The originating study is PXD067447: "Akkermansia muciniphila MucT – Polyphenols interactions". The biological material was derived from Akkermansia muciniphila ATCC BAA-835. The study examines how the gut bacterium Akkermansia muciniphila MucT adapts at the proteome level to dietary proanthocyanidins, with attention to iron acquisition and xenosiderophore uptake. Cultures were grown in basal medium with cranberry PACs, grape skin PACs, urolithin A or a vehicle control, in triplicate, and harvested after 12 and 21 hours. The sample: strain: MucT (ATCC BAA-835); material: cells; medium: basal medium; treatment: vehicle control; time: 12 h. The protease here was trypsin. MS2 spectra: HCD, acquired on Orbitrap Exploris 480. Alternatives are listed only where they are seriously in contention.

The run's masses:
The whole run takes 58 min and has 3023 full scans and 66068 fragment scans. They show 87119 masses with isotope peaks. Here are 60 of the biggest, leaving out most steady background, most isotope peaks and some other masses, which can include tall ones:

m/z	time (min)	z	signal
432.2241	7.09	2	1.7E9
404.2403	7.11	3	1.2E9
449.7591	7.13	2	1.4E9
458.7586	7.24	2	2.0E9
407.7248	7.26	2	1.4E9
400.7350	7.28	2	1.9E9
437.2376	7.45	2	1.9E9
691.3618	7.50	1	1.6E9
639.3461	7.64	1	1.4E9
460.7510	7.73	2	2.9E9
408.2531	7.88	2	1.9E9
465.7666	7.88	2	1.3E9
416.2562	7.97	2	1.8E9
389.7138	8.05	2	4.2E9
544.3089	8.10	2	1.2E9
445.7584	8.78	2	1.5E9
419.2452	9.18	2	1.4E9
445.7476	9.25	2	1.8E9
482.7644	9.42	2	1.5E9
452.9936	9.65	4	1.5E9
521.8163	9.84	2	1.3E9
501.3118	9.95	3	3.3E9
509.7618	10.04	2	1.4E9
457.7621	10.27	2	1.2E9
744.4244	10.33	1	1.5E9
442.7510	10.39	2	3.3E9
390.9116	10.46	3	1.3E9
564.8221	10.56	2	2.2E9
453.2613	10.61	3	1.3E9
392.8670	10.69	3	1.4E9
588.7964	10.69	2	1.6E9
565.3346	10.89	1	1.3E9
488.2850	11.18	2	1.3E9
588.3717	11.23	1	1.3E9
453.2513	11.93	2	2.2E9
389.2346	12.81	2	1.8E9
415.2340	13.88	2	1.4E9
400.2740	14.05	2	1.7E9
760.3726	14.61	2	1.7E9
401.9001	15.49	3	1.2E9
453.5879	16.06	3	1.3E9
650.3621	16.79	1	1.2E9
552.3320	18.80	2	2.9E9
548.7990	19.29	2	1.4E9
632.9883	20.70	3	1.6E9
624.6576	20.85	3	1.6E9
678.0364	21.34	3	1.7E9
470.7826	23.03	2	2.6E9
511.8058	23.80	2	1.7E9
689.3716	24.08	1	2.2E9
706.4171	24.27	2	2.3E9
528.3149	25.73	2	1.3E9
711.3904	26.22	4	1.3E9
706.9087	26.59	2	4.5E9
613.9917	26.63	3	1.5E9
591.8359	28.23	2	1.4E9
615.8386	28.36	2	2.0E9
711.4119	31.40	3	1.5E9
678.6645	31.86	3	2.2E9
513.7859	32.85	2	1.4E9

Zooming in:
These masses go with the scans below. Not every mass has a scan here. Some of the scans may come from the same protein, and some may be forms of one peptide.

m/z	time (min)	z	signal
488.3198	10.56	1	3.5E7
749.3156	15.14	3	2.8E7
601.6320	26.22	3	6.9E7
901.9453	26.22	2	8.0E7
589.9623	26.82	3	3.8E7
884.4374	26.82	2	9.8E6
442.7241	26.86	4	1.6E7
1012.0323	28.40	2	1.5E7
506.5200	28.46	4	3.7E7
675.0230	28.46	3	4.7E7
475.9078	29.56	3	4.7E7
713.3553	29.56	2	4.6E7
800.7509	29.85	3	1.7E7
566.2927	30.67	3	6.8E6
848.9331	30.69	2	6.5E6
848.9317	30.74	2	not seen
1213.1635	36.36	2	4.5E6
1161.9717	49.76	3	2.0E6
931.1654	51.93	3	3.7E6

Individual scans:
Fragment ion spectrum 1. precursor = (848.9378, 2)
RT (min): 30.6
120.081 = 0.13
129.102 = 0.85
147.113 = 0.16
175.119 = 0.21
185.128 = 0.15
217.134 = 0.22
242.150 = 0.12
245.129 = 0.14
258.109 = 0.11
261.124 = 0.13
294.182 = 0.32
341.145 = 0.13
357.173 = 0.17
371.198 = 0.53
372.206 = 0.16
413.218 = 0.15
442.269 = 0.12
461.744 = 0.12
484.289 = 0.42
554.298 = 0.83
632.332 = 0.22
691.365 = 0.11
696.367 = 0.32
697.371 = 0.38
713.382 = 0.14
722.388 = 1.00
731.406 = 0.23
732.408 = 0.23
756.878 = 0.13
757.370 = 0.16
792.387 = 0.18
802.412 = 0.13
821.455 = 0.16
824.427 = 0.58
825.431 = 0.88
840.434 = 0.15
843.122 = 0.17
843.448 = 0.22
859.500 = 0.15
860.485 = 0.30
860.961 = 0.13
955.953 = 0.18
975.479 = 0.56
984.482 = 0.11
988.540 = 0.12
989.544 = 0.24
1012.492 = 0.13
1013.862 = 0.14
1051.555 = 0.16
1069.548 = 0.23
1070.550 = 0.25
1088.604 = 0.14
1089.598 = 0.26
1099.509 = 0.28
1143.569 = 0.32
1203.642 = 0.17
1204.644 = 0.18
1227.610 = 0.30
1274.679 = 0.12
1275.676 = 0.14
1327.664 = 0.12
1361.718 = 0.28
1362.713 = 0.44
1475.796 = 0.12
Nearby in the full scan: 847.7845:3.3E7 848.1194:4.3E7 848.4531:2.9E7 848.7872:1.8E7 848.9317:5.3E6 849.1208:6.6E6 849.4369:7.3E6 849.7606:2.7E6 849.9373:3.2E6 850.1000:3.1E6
Rank 1: IAGEVKDFDPAPYFK
Match probability: 99%
Source protein: 3-oxoacyl-[acyl-carrier-protein] synthase 2 (Amuc_1327, B2UKM8)
Peak labels: immonium F (120.08); y1-H2O (129.10); y1 (147.11); b2 (185.13); b3 (242.15); AGE internal (258.11); y2 (294.18); y4 (554.30); b7 (713.38); y6 (722.39); y13++ (756.88); y14++ (792.39); b9 (975.48); y8 (984.48); y9 (1099.51); b11 (1143.57); y10 (1227.61)
Further peaks fit a co-eluting peptide: RVDIPDQPFISADVEKVQTVER (3+, m/z 847.78): y1 (175.12); b4 (484.29); y5 (632.33); b6 (696.37); y6 (731.41); b7 (824.43); y7 (859.50); y8 (988.54)

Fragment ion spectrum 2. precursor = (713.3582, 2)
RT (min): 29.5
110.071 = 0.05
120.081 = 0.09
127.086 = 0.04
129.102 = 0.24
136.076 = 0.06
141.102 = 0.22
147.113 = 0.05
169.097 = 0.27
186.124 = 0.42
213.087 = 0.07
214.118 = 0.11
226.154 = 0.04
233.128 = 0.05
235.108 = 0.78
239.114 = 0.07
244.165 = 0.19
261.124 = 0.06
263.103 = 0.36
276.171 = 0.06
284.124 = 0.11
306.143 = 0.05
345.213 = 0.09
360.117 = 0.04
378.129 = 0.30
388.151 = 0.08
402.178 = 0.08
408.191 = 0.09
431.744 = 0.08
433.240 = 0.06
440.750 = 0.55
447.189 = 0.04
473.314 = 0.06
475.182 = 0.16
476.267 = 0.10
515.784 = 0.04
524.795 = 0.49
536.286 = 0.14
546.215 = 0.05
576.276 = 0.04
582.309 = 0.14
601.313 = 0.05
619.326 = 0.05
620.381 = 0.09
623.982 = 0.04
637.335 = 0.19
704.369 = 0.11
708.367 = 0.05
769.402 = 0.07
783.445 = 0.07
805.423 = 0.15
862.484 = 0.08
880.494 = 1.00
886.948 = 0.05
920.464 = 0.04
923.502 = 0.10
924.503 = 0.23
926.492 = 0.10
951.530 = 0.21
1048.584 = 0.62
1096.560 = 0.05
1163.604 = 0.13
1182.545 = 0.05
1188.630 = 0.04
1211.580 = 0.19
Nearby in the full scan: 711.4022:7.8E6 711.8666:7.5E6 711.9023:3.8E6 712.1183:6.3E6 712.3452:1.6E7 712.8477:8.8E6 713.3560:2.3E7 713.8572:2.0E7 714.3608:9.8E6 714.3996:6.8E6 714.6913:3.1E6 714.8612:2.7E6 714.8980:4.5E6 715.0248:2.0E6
Rank 1: DFDPAPYFKTPK
Match probability: 99%
Source protein: 3-oxoacyl-[acyl-carrier-protein] synthase 2 (Amuc_1327, B2UKM8)
Peak labels: immonium F (120.08); y1-H2O (129.10); immonium Y (136.08); PA-CO internal (141.10); y1 (147.11); PA internal (169.10); DP internal (213.09); y2-H2O (226.15); PY-CO internal (233.13); a2 (235.11); y2 (244.17); PY internal (261.12); b2 (263.10); FK internal (276.17); DPA internal (284.12); y3 (345.21); b3-H2O (360.12); b3 (378.13); PYF internal (408.19); y7-H2O++ (431.74); y7++ (440.75); a4 (447.19); b4 (475.18); y8++ (476.27); y9-H2O++ (515.78); y9++ (524.80); PYFK internal (536.29); b5 (546.22); y10++ (582.31); y5 (620.38); PYFKT internal (637.34); y6 (783.45); y7-H2O (862.48); y7 (880.49); y8 (951.53); y9 (1048.58); y10 (1163.60); b10 (1182.55)

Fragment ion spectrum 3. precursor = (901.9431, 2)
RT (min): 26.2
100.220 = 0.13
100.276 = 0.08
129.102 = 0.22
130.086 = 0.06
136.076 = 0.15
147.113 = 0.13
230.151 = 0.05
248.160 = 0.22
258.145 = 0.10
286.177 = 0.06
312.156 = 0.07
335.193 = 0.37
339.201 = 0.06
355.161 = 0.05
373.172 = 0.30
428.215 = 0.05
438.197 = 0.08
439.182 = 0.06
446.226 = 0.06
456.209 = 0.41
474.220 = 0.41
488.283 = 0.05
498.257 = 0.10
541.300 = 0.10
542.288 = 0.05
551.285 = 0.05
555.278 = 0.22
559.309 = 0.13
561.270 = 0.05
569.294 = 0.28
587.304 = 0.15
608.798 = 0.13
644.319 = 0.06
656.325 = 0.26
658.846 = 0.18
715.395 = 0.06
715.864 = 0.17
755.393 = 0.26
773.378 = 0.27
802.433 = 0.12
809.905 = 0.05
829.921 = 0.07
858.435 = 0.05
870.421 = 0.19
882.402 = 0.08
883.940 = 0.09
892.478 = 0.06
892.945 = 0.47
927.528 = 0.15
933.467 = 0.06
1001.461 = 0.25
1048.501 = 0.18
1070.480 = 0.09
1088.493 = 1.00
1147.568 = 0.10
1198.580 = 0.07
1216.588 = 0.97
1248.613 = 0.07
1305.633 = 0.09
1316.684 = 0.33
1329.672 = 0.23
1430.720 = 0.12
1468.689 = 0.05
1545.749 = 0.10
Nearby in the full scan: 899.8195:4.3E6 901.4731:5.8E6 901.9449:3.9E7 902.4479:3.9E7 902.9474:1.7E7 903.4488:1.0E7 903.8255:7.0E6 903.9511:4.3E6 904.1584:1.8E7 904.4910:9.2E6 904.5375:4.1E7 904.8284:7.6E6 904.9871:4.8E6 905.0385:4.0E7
Rank 1: SGIDTIKSMDVTGYSTK
Match probability: 99%
Source protein: 3-oxoacyl-[acyl-carrier-protein] synthase 2 (Amuc_1327, B2UKM8)
Peak labels: y1-H2O (129.10); y1-NH3 (130.09); immonium Y (136.08); y1 (147.11); a3 (230.15); y2 (248.16); b3 (258.15); y3 (335.19); b4-H2O (355.16); b4 (373.17); a5 (446.23); b5-H2O (456.21); b5 (474.22); y4 (498.26); y5 (555.28); a6 (559.31); b6-H2O (569.29); b6 (587.30); y11++ (608.80); b13-H2O++ (644.32); y6 (656.33); b7 (715.40); y13++ (715.86); y7 (755.39); y14++ (773.38); b8 (802.43); y15++ (829.92); y16++ (858.44); y8 (870.42); p-H2O++ (892.95); b9 (933.47); y9 (1001.46); b10 (1048.50); y10-H2O (1070.48); y10 (1088.49); b11 (1147.57); y11-H2O (1198.58); y11 (1216.59); b12 (1248.61); b13 (1305.63); y12 (1329.67); y13 (1430.72); b14 (1468.69); y14 (1545.75)

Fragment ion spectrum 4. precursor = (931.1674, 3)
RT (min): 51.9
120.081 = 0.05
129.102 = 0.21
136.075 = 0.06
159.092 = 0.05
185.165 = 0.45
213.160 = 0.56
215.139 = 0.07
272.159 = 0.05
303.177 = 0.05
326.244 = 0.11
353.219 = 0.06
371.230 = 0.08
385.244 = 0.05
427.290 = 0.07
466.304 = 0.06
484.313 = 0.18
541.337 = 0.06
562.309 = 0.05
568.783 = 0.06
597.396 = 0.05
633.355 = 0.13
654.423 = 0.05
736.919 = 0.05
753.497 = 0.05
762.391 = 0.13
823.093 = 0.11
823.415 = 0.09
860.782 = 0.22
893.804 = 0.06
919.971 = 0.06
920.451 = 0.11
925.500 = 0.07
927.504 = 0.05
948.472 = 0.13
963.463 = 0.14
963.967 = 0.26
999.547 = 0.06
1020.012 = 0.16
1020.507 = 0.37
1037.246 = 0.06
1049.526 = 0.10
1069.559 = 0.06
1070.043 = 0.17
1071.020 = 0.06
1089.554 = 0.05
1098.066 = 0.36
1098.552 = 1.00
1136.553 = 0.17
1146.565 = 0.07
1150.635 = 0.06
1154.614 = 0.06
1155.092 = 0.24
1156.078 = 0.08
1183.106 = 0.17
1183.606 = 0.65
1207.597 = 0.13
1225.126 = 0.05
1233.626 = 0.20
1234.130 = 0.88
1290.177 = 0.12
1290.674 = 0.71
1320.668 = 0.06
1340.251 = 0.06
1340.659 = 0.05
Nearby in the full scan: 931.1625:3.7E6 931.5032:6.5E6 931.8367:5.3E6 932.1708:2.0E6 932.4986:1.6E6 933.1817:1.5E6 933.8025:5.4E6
Rank 1: IVITGIGVISPLGNDLASTWEAMKAGR plus a sodium ion in place of a proton (+21.982 Da), site not determined
Match probability: 90%
Source protein: 3-oxoacyl-[acyl-carrier-protein] synthase 2 (Amuc_1327, B2UKM8)
Peak labels: immonium W (159.09); a2 (185.17); b2 (213.16); ITG internal (272.16); y3 (303.18); b3 (326.24); VITG internal (371.23); ITGI internal (385.24); b4 (427.29); b5-H2O (466.30); b5 (484.31); y5 (562.31); y10++ (568.78); b6 (597.40); y6 (633.36); b7 (654.42); b8 (753.50); y7 (762.39); p-NH3+++ (925.50); y8 (948.47); y18++ (963.46); y18++ 13C (963.97); y19++ (1020.01); y19++ 13C (1020.51); y9 (1049.53); y21-NH3++ (1089.55); y21++ (1098.07); y10 (1136.55); y23++ (1183.11); y11 (1207.60); y24-NH3++ (1225.13); y24++ (1233.63); y25++ (1290.18); y12 (1320.67)

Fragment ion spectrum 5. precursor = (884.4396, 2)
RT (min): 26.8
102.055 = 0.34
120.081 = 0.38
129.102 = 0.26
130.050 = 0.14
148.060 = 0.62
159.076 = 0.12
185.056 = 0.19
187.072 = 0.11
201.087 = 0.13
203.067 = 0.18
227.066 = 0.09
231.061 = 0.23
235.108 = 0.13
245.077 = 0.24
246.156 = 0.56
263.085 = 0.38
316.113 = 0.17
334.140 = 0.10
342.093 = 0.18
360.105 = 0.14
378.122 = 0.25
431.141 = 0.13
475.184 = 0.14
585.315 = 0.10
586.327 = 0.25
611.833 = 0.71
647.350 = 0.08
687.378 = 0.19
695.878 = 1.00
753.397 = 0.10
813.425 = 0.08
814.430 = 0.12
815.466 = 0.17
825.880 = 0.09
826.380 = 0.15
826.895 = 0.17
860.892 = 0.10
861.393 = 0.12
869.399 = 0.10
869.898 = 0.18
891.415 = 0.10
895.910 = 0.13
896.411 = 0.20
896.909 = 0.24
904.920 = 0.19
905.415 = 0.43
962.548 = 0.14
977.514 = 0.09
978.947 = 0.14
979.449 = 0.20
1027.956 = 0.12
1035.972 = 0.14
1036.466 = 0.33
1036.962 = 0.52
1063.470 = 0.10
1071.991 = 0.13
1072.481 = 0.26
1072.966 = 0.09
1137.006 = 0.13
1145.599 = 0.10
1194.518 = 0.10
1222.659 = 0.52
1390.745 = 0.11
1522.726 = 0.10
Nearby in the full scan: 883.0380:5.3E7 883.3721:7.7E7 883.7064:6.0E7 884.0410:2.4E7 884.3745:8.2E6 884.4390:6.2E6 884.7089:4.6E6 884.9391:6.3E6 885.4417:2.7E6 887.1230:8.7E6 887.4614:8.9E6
Against scan 2, the neutral mass is about 342.16 Da heavier. The peaks in common include that scan's b3 and b4. Moved by the same mass, divided by the ion's charge: that scan's y2 to 586.33 (y5 here), y3 to 687.38 (y6 here), y5 to 962.55 (y8 here), y7 to 1222.66 (y10 here), y7++ to 611.83 (y10++ here).
Rank 1: DFDPAPYFKTPKDAR
Match probability: 99%
Source protein: 3-oxoacyl-[acyl-carrier-protein] synthase 2 (Amuc_1327, B2UKM8)
Peak labels: immonium F (120.08); a2 (235.11); y2 (246.16); b3 (378.12); b4 (475.18); y5 (586.33); y10++ (611.83); y11++ (647.35); y6 (687.38); y12++ (695.88); y13++ (753.40); y7 (815.47); y8 (962.55); y10 (1222.66); y12 (1390.75); b13 (1522.73)

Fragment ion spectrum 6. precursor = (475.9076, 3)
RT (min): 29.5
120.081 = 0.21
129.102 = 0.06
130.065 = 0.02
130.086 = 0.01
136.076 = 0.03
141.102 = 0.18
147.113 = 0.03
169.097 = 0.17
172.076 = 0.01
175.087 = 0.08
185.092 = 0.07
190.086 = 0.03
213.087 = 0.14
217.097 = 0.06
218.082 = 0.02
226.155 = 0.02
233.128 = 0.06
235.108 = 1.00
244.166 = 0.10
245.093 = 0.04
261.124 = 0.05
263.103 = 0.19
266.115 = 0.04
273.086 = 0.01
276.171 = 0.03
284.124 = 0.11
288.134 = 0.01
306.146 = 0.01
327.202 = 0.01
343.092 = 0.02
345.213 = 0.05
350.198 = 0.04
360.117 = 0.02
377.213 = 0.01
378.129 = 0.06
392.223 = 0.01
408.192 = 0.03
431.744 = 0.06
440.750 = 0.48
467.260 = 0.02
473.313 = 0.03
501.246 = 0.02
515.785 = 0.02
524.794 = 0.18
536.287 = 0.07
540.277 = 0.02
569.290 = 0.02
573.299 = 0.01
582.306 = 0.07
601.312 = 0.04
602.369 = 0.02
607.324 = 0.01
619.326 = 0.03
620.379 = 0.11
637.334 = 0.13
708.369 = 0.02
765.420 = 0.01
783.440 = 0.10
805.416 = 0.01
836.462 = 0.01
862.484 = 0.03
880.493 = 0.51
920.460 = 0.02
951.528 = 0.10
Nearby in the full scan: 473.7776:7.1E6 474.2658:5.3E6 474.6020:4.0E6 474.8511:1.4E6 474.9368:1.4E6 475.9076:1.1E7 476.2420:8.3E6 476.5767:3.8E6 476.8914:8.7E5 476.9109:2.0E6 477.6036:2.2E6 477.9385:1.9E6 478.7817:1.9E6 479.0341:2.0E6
Same neutral mass as scan 2, in a different charge state and at about the same time. Shared peaks include that scan's y3, y5, y6, y7, y7++, y8, y9++ and y10++.
Rank 1: DFDPAPYFKTPK
Match probability: 99%
Source protein: 3-oxoacyl-[acyl-carrier-protein] synthase 2 (Amuc_1327, B2UKM8)
Peak labels: immonium F (120.08); y1-H2O (129.10); y1-NH3 (130.09); immonium Y (136.08); PA-CO internal (141.10); y1 (147.11); PA internal (169.10); DP-CO internal (185.09); DP internal (213.09); y2-H2O (226.16); PY-CO internal (233.13); a2 (235.11); y2 (244.17); b2-H2O (245.09); PY internal (261.12); b2 (263.10); FK internal (276.17); DPA internal (284.12); y3-H2O (327.20); y3 (345.21); y9+++ (350.20); b3-H2O (360.12); b3 (378.13); y6++ (392.22); PYF internal (408.19); y7-H2O++ (431.74); y7++ (440.75); y8-H2O++ (467.26); y9-H2O++ (515.79); y9++ (524.79); PYFK internal (536.29); y10-H2O++ (573.30); y10++ (582.31); y5-H2O (602.37); y5 (620.38); PYFKT internal (637.33); y6 (783.44); y7-H2O (862.48); y7 (880.49); y8 (951.53)

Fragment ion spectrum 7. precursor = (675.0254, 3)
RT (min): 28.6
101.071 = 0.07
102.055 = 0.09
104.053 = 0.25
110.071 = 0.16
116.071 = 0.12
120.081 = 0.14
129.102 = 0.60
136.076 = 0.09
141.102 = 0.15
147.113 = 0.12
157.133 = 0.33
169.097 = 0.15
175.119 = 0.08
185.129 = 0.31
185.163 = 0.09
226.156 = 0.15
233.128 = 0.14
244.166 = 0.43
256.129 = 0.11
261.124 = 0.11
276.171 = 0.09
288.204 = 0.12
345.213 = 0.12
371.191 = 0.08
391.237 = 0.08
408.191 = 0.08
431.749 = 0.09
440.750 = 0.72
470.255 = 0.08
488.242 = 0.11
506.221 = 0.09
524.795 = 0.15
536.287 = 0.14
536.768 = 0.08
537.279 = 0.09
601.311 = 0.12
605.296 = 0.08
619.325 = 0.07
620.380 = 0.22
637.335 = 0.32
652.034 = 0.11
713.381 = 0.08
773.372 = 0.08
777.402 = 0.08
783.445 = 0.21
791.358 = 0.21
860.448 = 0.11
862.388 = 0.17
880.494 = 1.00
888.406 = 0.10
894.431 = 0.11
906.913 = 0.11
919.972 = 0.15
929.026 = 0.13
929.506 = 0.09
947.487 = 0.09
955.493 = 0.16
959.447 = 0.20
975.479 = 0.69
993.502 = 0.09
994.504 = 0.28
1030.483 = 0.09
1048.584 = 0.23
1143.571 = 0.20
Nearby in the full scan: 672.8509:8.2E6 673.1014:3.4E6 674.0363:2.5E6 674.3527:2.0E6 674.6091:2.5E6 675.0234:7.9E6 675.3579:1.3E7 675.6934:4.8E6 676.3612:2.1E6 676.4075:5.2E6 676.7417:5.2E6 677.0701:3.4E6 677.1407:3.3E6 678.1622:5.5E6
Relative to scan 1, the neutral mass is about 326.19 Da heavier. Recurring here: that scan's b2, b7, b9, b11 and y1. Shifted by that mass, divided by the ion's charge: that scan's y2 to 620.38 (y5 here), y4 to 880.49 (y7 here), y6 to 1048.58 (y9 here), y13++ to 919.97 (y16++ here), y14++ to 955.49 (y17++ here).
Rank 1: IAGEVKDFDPAPYFKTPK
Match probability: 99%
Source protein: 3-oxoacyl-[acyl-carrier-protein] synthase 2 (Amuc_1327, B2UKM8)
Peak labels: immonium E (102.06); immonium F (120.08); y1-H2O (129.10); immonium Y (136.08); PA-CO internal (141.10); y1 (147.11); a2 (157.13); PA internal (169.10); b2 (185.13); y2-H2O (226.16); PY-CO internal (233.13); y2 (244.17); PY internal (261.12); FK internal (276.17); y3 (345.21); b4 (371.19); PYF internal (408.19); y7-H2O++ (431.75); y7++ (440.75); b5 (470.26); b9++ (488.24); KDFD internal (506.22); y9++ (524.80); PYFK internal (536.29); b10++ (536.77); y5 (620.38); PYFKT internal (637.34); b7 (713.38); y13++ (777.40); y6 (783.45); b8 (860.45); y7 (880.49); y16++ (919.97); a9 (947.49); y17++ (955.49); b9 (975.48); y9 (1048.58); b11 (1143.57)

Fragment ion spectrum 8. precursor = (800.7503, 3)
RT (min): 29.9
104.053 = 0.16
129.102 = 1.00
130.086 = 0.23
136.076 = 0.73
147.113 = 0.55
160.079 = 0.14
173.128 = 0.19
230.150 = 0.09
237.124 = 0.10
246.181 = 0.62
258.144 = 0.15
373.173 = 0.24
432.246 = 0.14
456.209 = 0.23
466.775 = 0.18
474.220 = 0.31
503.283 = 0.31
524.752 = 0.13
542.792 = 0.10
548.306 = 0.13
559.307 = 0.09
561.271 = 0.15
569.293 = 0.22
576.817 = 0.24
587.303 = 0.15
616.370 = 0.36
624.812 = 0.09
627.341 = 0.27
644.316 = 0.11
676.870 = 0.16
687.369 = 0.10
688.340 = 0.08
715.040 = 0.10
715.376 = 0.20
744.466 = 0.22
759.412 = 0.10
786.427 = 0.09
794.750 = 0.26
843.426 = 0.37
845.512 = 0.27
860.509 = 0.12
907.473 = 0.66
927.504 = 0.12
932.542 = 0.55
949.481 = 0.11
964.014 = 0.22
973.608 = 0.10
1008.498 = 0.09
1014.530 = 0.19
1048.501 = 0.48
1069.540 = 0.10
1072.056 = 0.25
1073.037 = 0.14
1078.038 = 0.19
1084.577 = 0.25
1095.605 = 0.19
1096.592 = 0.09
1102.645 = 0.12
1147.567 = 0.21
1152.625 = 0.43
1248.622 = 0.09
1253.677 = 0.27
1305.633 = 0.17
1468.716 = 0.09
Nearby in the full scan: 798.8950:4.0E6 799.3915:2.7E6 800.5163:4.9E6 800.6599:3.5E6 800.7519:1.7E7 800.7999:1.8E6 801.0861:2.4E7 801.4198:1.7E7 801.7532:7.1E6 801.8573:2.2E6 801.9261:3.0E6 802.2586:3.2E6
Relative to scan 3, this peptide measures about 597.36 Da heavier. Shared peaks include scan 3's b4, b5, b6, b10, b11, b12, b13 and y1. Moved by the same mass: that scan's y2 to 845.51 (y8 here), y3 to 932.54 (y9 here), y4 to 1095.61 (y10 here), y5 to 1152.63 (y11 here), y6 to 1253.68 (y12 here).
Rank 1: SGIDTIKSMDVTGYSTKIAGEVK
Match probability: 99%
Source protein: 3-oxoacyl-[acyl-carrier-protein] synthase 2 (Amuc_1327, B2UKM8)
Peak labels: immonium M (104.05); y1-H2O (129.10); y1-NH3 (130.09); immonium Y (136.08); y1 (147.11); a3 (230.15); y2 (246.18); b3 (258.14); b4 (373.17); y4 (432.25); b5-H2O (456.21); y9++ (466.78); b5 (474.22); y5 (503.28); b10++ (524.75); y10++ (548.31); a6 (559.31); b6-H2O (569.29); y11++ (576.82); b6 (587.30); y6 (616.37); b12++ (624.81); y12++ (627.34); b13-H2O++ (644.32); y13++ (676.87); y20+++ (715.04); y20+++ 13C (715.38); y7 (744.47); p-H2O+++ (794.75); y16++ (843.43); y8 (845.51); y17++ (907.47); y9 (932.54); b18++ (949.48); y18++ (964.01); y19++ (1014.53); b10 (1048.50); y20++ (1072.06); b21++ (1078.04); y10 (1095.61); b11 (1147.57); y11 (1152.63); b12 (1248.62); y12 (1253.68); b13 (1305.63)

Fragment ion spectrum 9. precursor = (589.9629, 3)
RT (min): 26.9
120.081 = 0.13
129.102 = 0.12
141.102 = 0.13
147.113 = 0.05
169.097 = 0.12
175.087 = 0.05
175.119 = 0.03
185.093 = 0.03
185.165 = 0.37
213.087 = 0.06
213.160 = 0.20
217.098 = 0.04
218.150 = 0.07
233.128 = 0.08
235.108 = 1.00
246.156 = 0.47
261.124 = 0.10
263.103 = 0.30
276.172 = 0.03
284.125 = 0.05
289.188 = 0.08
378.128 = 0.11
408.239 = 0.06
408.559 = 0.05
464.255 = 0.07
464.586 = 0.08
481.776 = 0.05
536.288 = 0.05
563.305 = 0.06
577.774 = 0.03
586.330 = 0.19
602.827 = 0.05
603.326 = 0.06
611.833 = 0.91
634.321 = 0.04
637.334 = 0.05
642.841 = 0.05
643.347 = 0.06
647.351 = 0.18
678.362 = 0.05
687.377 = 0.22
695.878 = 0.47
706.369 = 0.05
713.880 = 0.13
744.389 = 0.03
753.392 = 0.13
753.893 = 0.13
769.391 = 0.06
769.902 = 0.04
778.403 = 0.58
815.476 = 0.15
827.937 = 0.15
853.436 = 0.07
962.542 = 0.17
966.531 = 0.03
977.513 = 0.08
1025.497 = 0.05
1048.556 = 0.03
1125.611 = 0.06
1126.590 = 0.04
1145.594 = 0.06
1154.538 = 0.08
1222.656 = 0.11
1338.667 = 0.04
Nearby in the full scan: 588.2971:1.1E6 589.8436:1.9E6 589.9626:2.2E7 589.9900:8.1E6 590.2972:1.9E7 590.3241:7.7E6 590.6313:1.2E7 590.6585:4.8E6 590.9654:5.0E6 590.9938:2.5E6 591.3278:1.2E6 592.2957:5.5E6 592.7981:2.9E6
The same neutral mass as scan 5, in a different charge state and at about the same time. The peaks in common include scan 5's y6, y7, y8, y10, y10++, y11++, y12++ and y13++.
Rank 1: DFDPAPYFKTPKDAR
Match probability: 99%
Source protein: 3-oxoacyl-[acyl-carrier-protein] synthase 2 (Amuc_1327, B2UKM8)
Peak labels: immonium F (120.08); PA-CO internal (141.10); PA internal (169.10); y1 (175.12); DP-CO internal (185.09); DP internal (213.09); PY-CO internal (233.13); a2 (235.11); y2 (246.16); PY internal (261.12); b2 (263.10); FK internal (276.17); DPA internal (284.13); b3 (378.13); y7++ (408.24); y12+++ (464.26); y12+++ 13C (464.59); y8++ (481.78); PYFK internal (536.29); y9++ (563.31); y5 (586.33); y10-H2O++ (602.83); y10-NH3++ (603.33); y10++ (611.83); PYFKT internal (637.33); y11++ (647.35); y6 (687.38); y12++ (695.88); y13-H2O++ (744.39); y13++ (753.39); y13++ 13C (753.89); y7 (815.48); y8 (962.54); y9 (1125.61); y10 (1222.66)

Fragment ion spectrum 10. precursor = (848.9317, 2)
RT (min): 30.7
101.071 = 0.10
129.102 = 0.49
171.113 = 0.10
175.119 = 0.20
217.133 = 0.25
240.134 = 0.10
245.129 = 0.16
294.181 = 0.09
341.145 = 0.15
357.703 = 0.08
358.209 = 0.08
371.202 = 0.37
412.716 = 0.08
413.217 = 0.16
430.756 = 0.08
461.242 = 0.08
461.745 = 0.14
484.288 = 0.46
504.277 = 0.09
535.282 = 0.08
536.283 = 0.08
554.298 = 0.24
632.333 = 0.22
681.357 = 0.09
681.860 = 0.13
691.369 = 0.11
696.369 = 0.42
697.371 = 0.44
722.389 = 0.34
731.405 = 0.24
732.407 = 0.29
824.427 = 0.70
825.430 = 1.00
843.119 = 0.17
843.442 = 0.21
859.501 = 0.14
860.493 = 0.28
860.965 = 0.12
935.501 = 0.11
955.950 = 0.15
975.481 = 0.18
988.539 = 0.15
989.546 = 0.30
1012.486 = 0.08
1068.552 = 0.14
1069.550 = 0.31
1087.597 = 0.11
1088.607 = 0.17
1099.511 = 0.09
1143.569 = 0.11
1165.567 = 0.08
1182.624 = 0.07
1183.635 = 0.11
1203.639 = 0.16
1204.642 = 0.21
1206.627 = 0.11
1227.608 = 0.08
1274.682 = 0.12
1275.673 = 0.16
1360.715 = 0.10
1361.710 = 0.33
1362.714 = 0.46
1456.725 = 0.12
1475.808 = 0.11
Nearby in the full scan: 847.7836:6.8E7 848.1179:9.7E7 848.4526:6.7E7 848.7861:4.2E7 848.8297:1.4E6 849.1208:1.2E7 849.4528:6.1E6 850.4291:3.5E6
The same precursor as scan 1 and at about the same time. Recurring here: that scan's b9, b11, y2, y4, y6, y9 and y10.
Rank 1: IAGEVKDFDPAPYFK
Match probability: 90%
Source protein: 3-oxoacyl-[acyl-carrier-protein] synthase 2 (Amuc_1327, B2UKM8)
Peak labels: y1-H2O (129.10); y2 (294.18); y4 (554.30); y6 (722.39); b9 (975.48); y9 (1099.51); b11 (1143.57); y10 (1227.61)
Further peaks fit a co-eluting peptide: RVDIPDQPFISADVEKVQTVER (3+, m/z 847.78): y1 (175.12); b3 (371.20); b4 (484.29); y4 (504.28); y5 (632.33); b6 (696.37); y6 (731.41); b7 (824.43); y7 (859.50); y8 (988.54); b9 (1068.55); y12 (1360.72)

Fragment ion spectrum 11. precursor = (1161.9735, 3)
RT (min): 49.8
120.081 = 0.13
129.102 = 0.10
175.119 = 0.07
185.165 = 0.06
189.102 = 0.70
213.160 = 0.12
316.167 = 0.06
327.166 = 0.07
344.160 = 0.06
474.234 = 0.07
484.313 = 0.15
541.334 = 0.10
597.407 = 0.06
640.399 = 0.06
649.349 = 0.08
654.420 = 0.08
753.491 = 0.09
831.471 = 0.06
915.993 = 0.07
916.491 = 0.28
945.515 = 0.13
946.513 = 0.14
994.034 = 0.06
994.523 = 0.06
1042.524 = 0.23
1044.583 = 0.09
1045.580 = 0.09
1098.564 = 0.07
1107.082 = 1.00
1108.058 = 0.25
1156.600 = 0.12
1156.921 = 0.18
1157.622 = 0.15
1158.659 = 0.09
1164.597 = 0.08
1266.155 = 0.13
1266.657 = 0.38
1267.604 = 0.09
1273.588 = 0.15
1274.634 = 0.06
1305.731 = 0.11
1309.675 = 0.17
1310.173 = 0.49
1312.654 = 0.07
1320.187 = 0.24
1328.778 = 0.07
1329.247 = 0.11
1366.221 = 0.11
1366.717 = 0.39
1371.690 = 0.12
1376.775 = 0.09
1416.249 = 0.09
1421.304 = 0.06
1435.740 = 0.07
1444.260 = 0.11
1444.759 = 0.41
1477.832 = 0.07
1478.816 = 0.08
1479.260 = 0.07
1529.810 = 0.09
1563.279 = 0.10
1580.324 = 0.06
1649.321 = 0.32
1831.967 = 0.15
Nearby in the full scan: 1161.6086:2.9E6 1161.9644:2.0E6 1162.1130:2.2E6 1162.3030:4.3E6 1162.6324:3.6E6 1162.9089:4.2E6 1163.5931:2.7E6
Compared with scan 4, the neutral mass is about 692.42 Da heavier. Shared peaks include scan 4's b2, b5, b6, b7 and b8. Shifted by that mass, divided by the ion's charge: that scan's y18++ to 1309.68 (y25++ here), y19++ to 1366.22 (y26++ here), y21++ to 1444.26 (y28++ here).
Rank 1: IVITGIGVISPLGNDLASTWEAMKAGRSGIDTIK
Match probability: 60%
Alternative assignments: none of these (prob. 40%)
Source protein: 3-oxoacyl-[acyl-carrier-protein] synthase 2 (Amuc_1327, B2UKM8), if the peptide is right
Peak labels: y1-H2O (129.10); a2 (185.17); b2 (213.16); b5 (484.31); b6 (597.41); b7 (654.42); b8 (753.49); y24++ (1266.16); y24++ 13C (1266.66); y25++ (1309.68); y25++ 13C (1310.17); y26++ (1366.22); y28-NH3++ (1435.74); y28++ (1444.26)

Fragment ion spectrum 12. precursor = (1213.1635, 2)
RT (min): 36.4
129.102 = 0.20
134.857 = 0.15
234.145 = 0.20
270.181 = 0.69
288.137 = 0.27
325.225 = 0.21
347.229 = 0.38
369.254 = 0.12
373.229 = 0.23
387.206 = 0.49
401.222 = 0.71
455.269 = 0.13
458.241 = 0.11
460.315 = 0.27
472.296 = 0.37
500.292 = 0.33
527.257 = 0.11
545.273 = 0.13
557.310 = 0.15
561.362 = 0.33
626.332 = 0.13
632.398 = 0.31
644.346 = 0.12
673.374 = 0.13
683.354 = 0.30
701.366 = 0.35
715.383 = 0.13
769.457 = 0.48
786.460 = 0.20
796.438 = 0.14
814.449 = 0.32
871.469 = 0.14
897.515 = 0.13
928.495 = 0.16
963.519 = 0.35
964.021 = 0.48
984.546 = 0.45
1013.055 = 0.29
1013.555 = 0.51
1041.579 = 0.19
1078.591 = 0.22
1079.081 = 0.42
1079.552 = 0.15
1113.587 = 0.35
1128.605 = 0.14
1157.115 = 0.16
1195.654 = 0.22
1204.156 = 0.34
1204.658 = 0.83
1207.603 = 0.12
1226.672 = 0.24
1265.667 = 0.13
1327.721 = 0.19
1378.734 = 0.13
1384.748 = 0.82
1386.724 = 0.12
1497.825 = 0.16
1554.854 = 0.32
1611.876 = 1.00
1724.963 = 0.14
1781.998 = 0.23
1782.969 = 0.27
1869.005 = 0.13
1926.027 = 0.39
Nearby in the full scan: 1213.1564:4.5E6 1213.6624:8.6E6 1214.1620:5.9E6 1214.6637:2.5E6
Rank 1: IGVMVGSGIGGLGTLESQHATLLSK
Match probability: 99%
Source protein: 3-oxoacyl-[acyl-carrier-protein] synthase 2 (Amuc_1327, B2UKM8)
Peak labels: y1-H2O (129.10); y2 (234.15); b3 (270.18); GVM internal (288.14); y3 (347.23); a4 (373.23); GVMV internal (387.21); b4 (401.22); y4 (460.32); a5 (472.30); b5 (500.29); b6 (557.31); y5 (561.36); b7-H2O (626.33); y6 (632.40); b7 (644.35); a8 (673.37); b8-H2O (683.35); b8 (701.37); y7 (769.46); a9 (786.46); b9-H2O (796.44); b9 (814.45); b10 (871.47); y8 (897.52); b11 (928.50); y20++ (963.52); y20++ 13C (964.02); y9 (984.55); y21++ (1013.06); y21++ 13C (1013.56); b12 (1041.58); y10 (1113.59); p-H2O++ (1204.16); p-NH3++ (1204.66); y11 (1226.67); y12 (1327.72); y13 (1384.75); y14 (1497.83); y15 (1554.85); y16 (1611.88); y17 (1724.96); y18 (1782.00); y19 (1869.01); y20 (1926.03)

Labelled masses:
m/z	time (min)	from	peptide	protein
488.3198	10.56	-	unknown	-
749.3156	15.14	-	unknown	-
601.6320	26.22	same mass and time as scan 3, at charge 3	SGIDTIKSMDVTGYSTK	3-oxoacyl-[acyl-carrier-protein] synthase 2 (B2UKM8)
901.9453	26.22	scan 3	SGIDTIKSMDVTGYSTK	3-oxoacyl-[acyl-carrier-protein] synthase 2 (B2UKM8)
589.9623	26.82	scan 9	DFDPAPYFKTPKDAR	3-oxoacyl-[acyl-carrier-protein] synthase 2 (B2UKM8)
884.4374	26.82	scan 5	DFDPAPYFKTPKDAR	3-oxoacyl-[acyl-carrier-protein] synthase 2 (B2UKM8)
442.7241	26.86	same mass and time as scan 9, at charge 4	DFDPAPYFKTPKDAR	3-oxoacyl-[acyl-carrier-protein] synthase 2 (B2UKM8)
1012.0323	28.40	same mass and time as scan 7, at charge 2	IAGEVKDFDPAPYFKTPK	3-oxoacyl-[acyl-carrier-protein] synthase 2 (B2UKM8)
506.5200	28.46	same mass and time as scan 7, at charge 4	IAGEVKDFDPAPYFKTPK	3-oxoacyl-[acyl-carrier-protein] synthase 2 (B2UKM8)
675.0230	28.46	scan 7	IAGEVKDFDPAPYFKTPK	3-oxoacyl-[acyl-carrier-protein] synthase 2 (B2UKM8)
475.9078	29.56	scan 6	DFDPAPYFKTPK	3-oxoacyl-[acyl-carrier-protein] synthase 2 (B2UKM8)
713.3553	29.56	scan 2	DFDPAPYFKTPK	3-oxoacyl-[acyl-carrier-protein] synthase 2 (B2UKM8)
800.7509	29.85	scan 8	SGIDTIKSMDVTGYSTKIAGEVK	3-oxoacyl-[acyl-carrier-protein] synthase 2 (B2UKM8)
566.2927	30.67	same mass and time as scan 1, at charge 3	IAGEVKDFDPAPYFK	3-oxoacyl-[acyl-carrier-protein] synthase 2 (B2UKM8)
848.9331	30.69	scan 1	IAGEVKDFDPAPYFK	3-oxoacyl-[acyl-carrier-protein] synthase 2 (B2UKM8)
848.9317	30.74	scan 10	IAGEVKDFDPAPYFK	3-oxoacyl-[acyl-carrier-protein] synthase 2 (B2UKM8)
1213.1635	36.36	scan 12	IGVMVGSGIGGLGTLESQHATLLSK	3-oxoacyl-[acyl-carrier-protein] synthase 2 (B2UKM8)
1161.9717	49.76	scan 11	IVITGIGVISPLGNDLASTWEAMKAGRSGIDTIK (uncertain)	3-oxoacyl-[acyl-carrier-protein] synthase 2 (B2UKM8), if the peptide is right
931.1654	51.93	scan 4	IVITGIGVISPLGNDLASTWEAMKAGR and a sodium ion in place of a proton (+21.982 Da), position not fixed by the fragments	3-oxoacyl-[acyl-carrier-protein] synthase 2 (B2UKM8)

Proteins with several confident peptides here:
- Scans 1, 2, 3, 4, 5, 6, 7, 8, 9, 10 and 12: 8 peptides of 3-oxoacyl-[acyl-carrier-protein] synthase 2 (Amuc_1327, B2UKM8). These scans cover residues 6-70 and 102-126 of its 415 residues. Scan 11 may belong here too.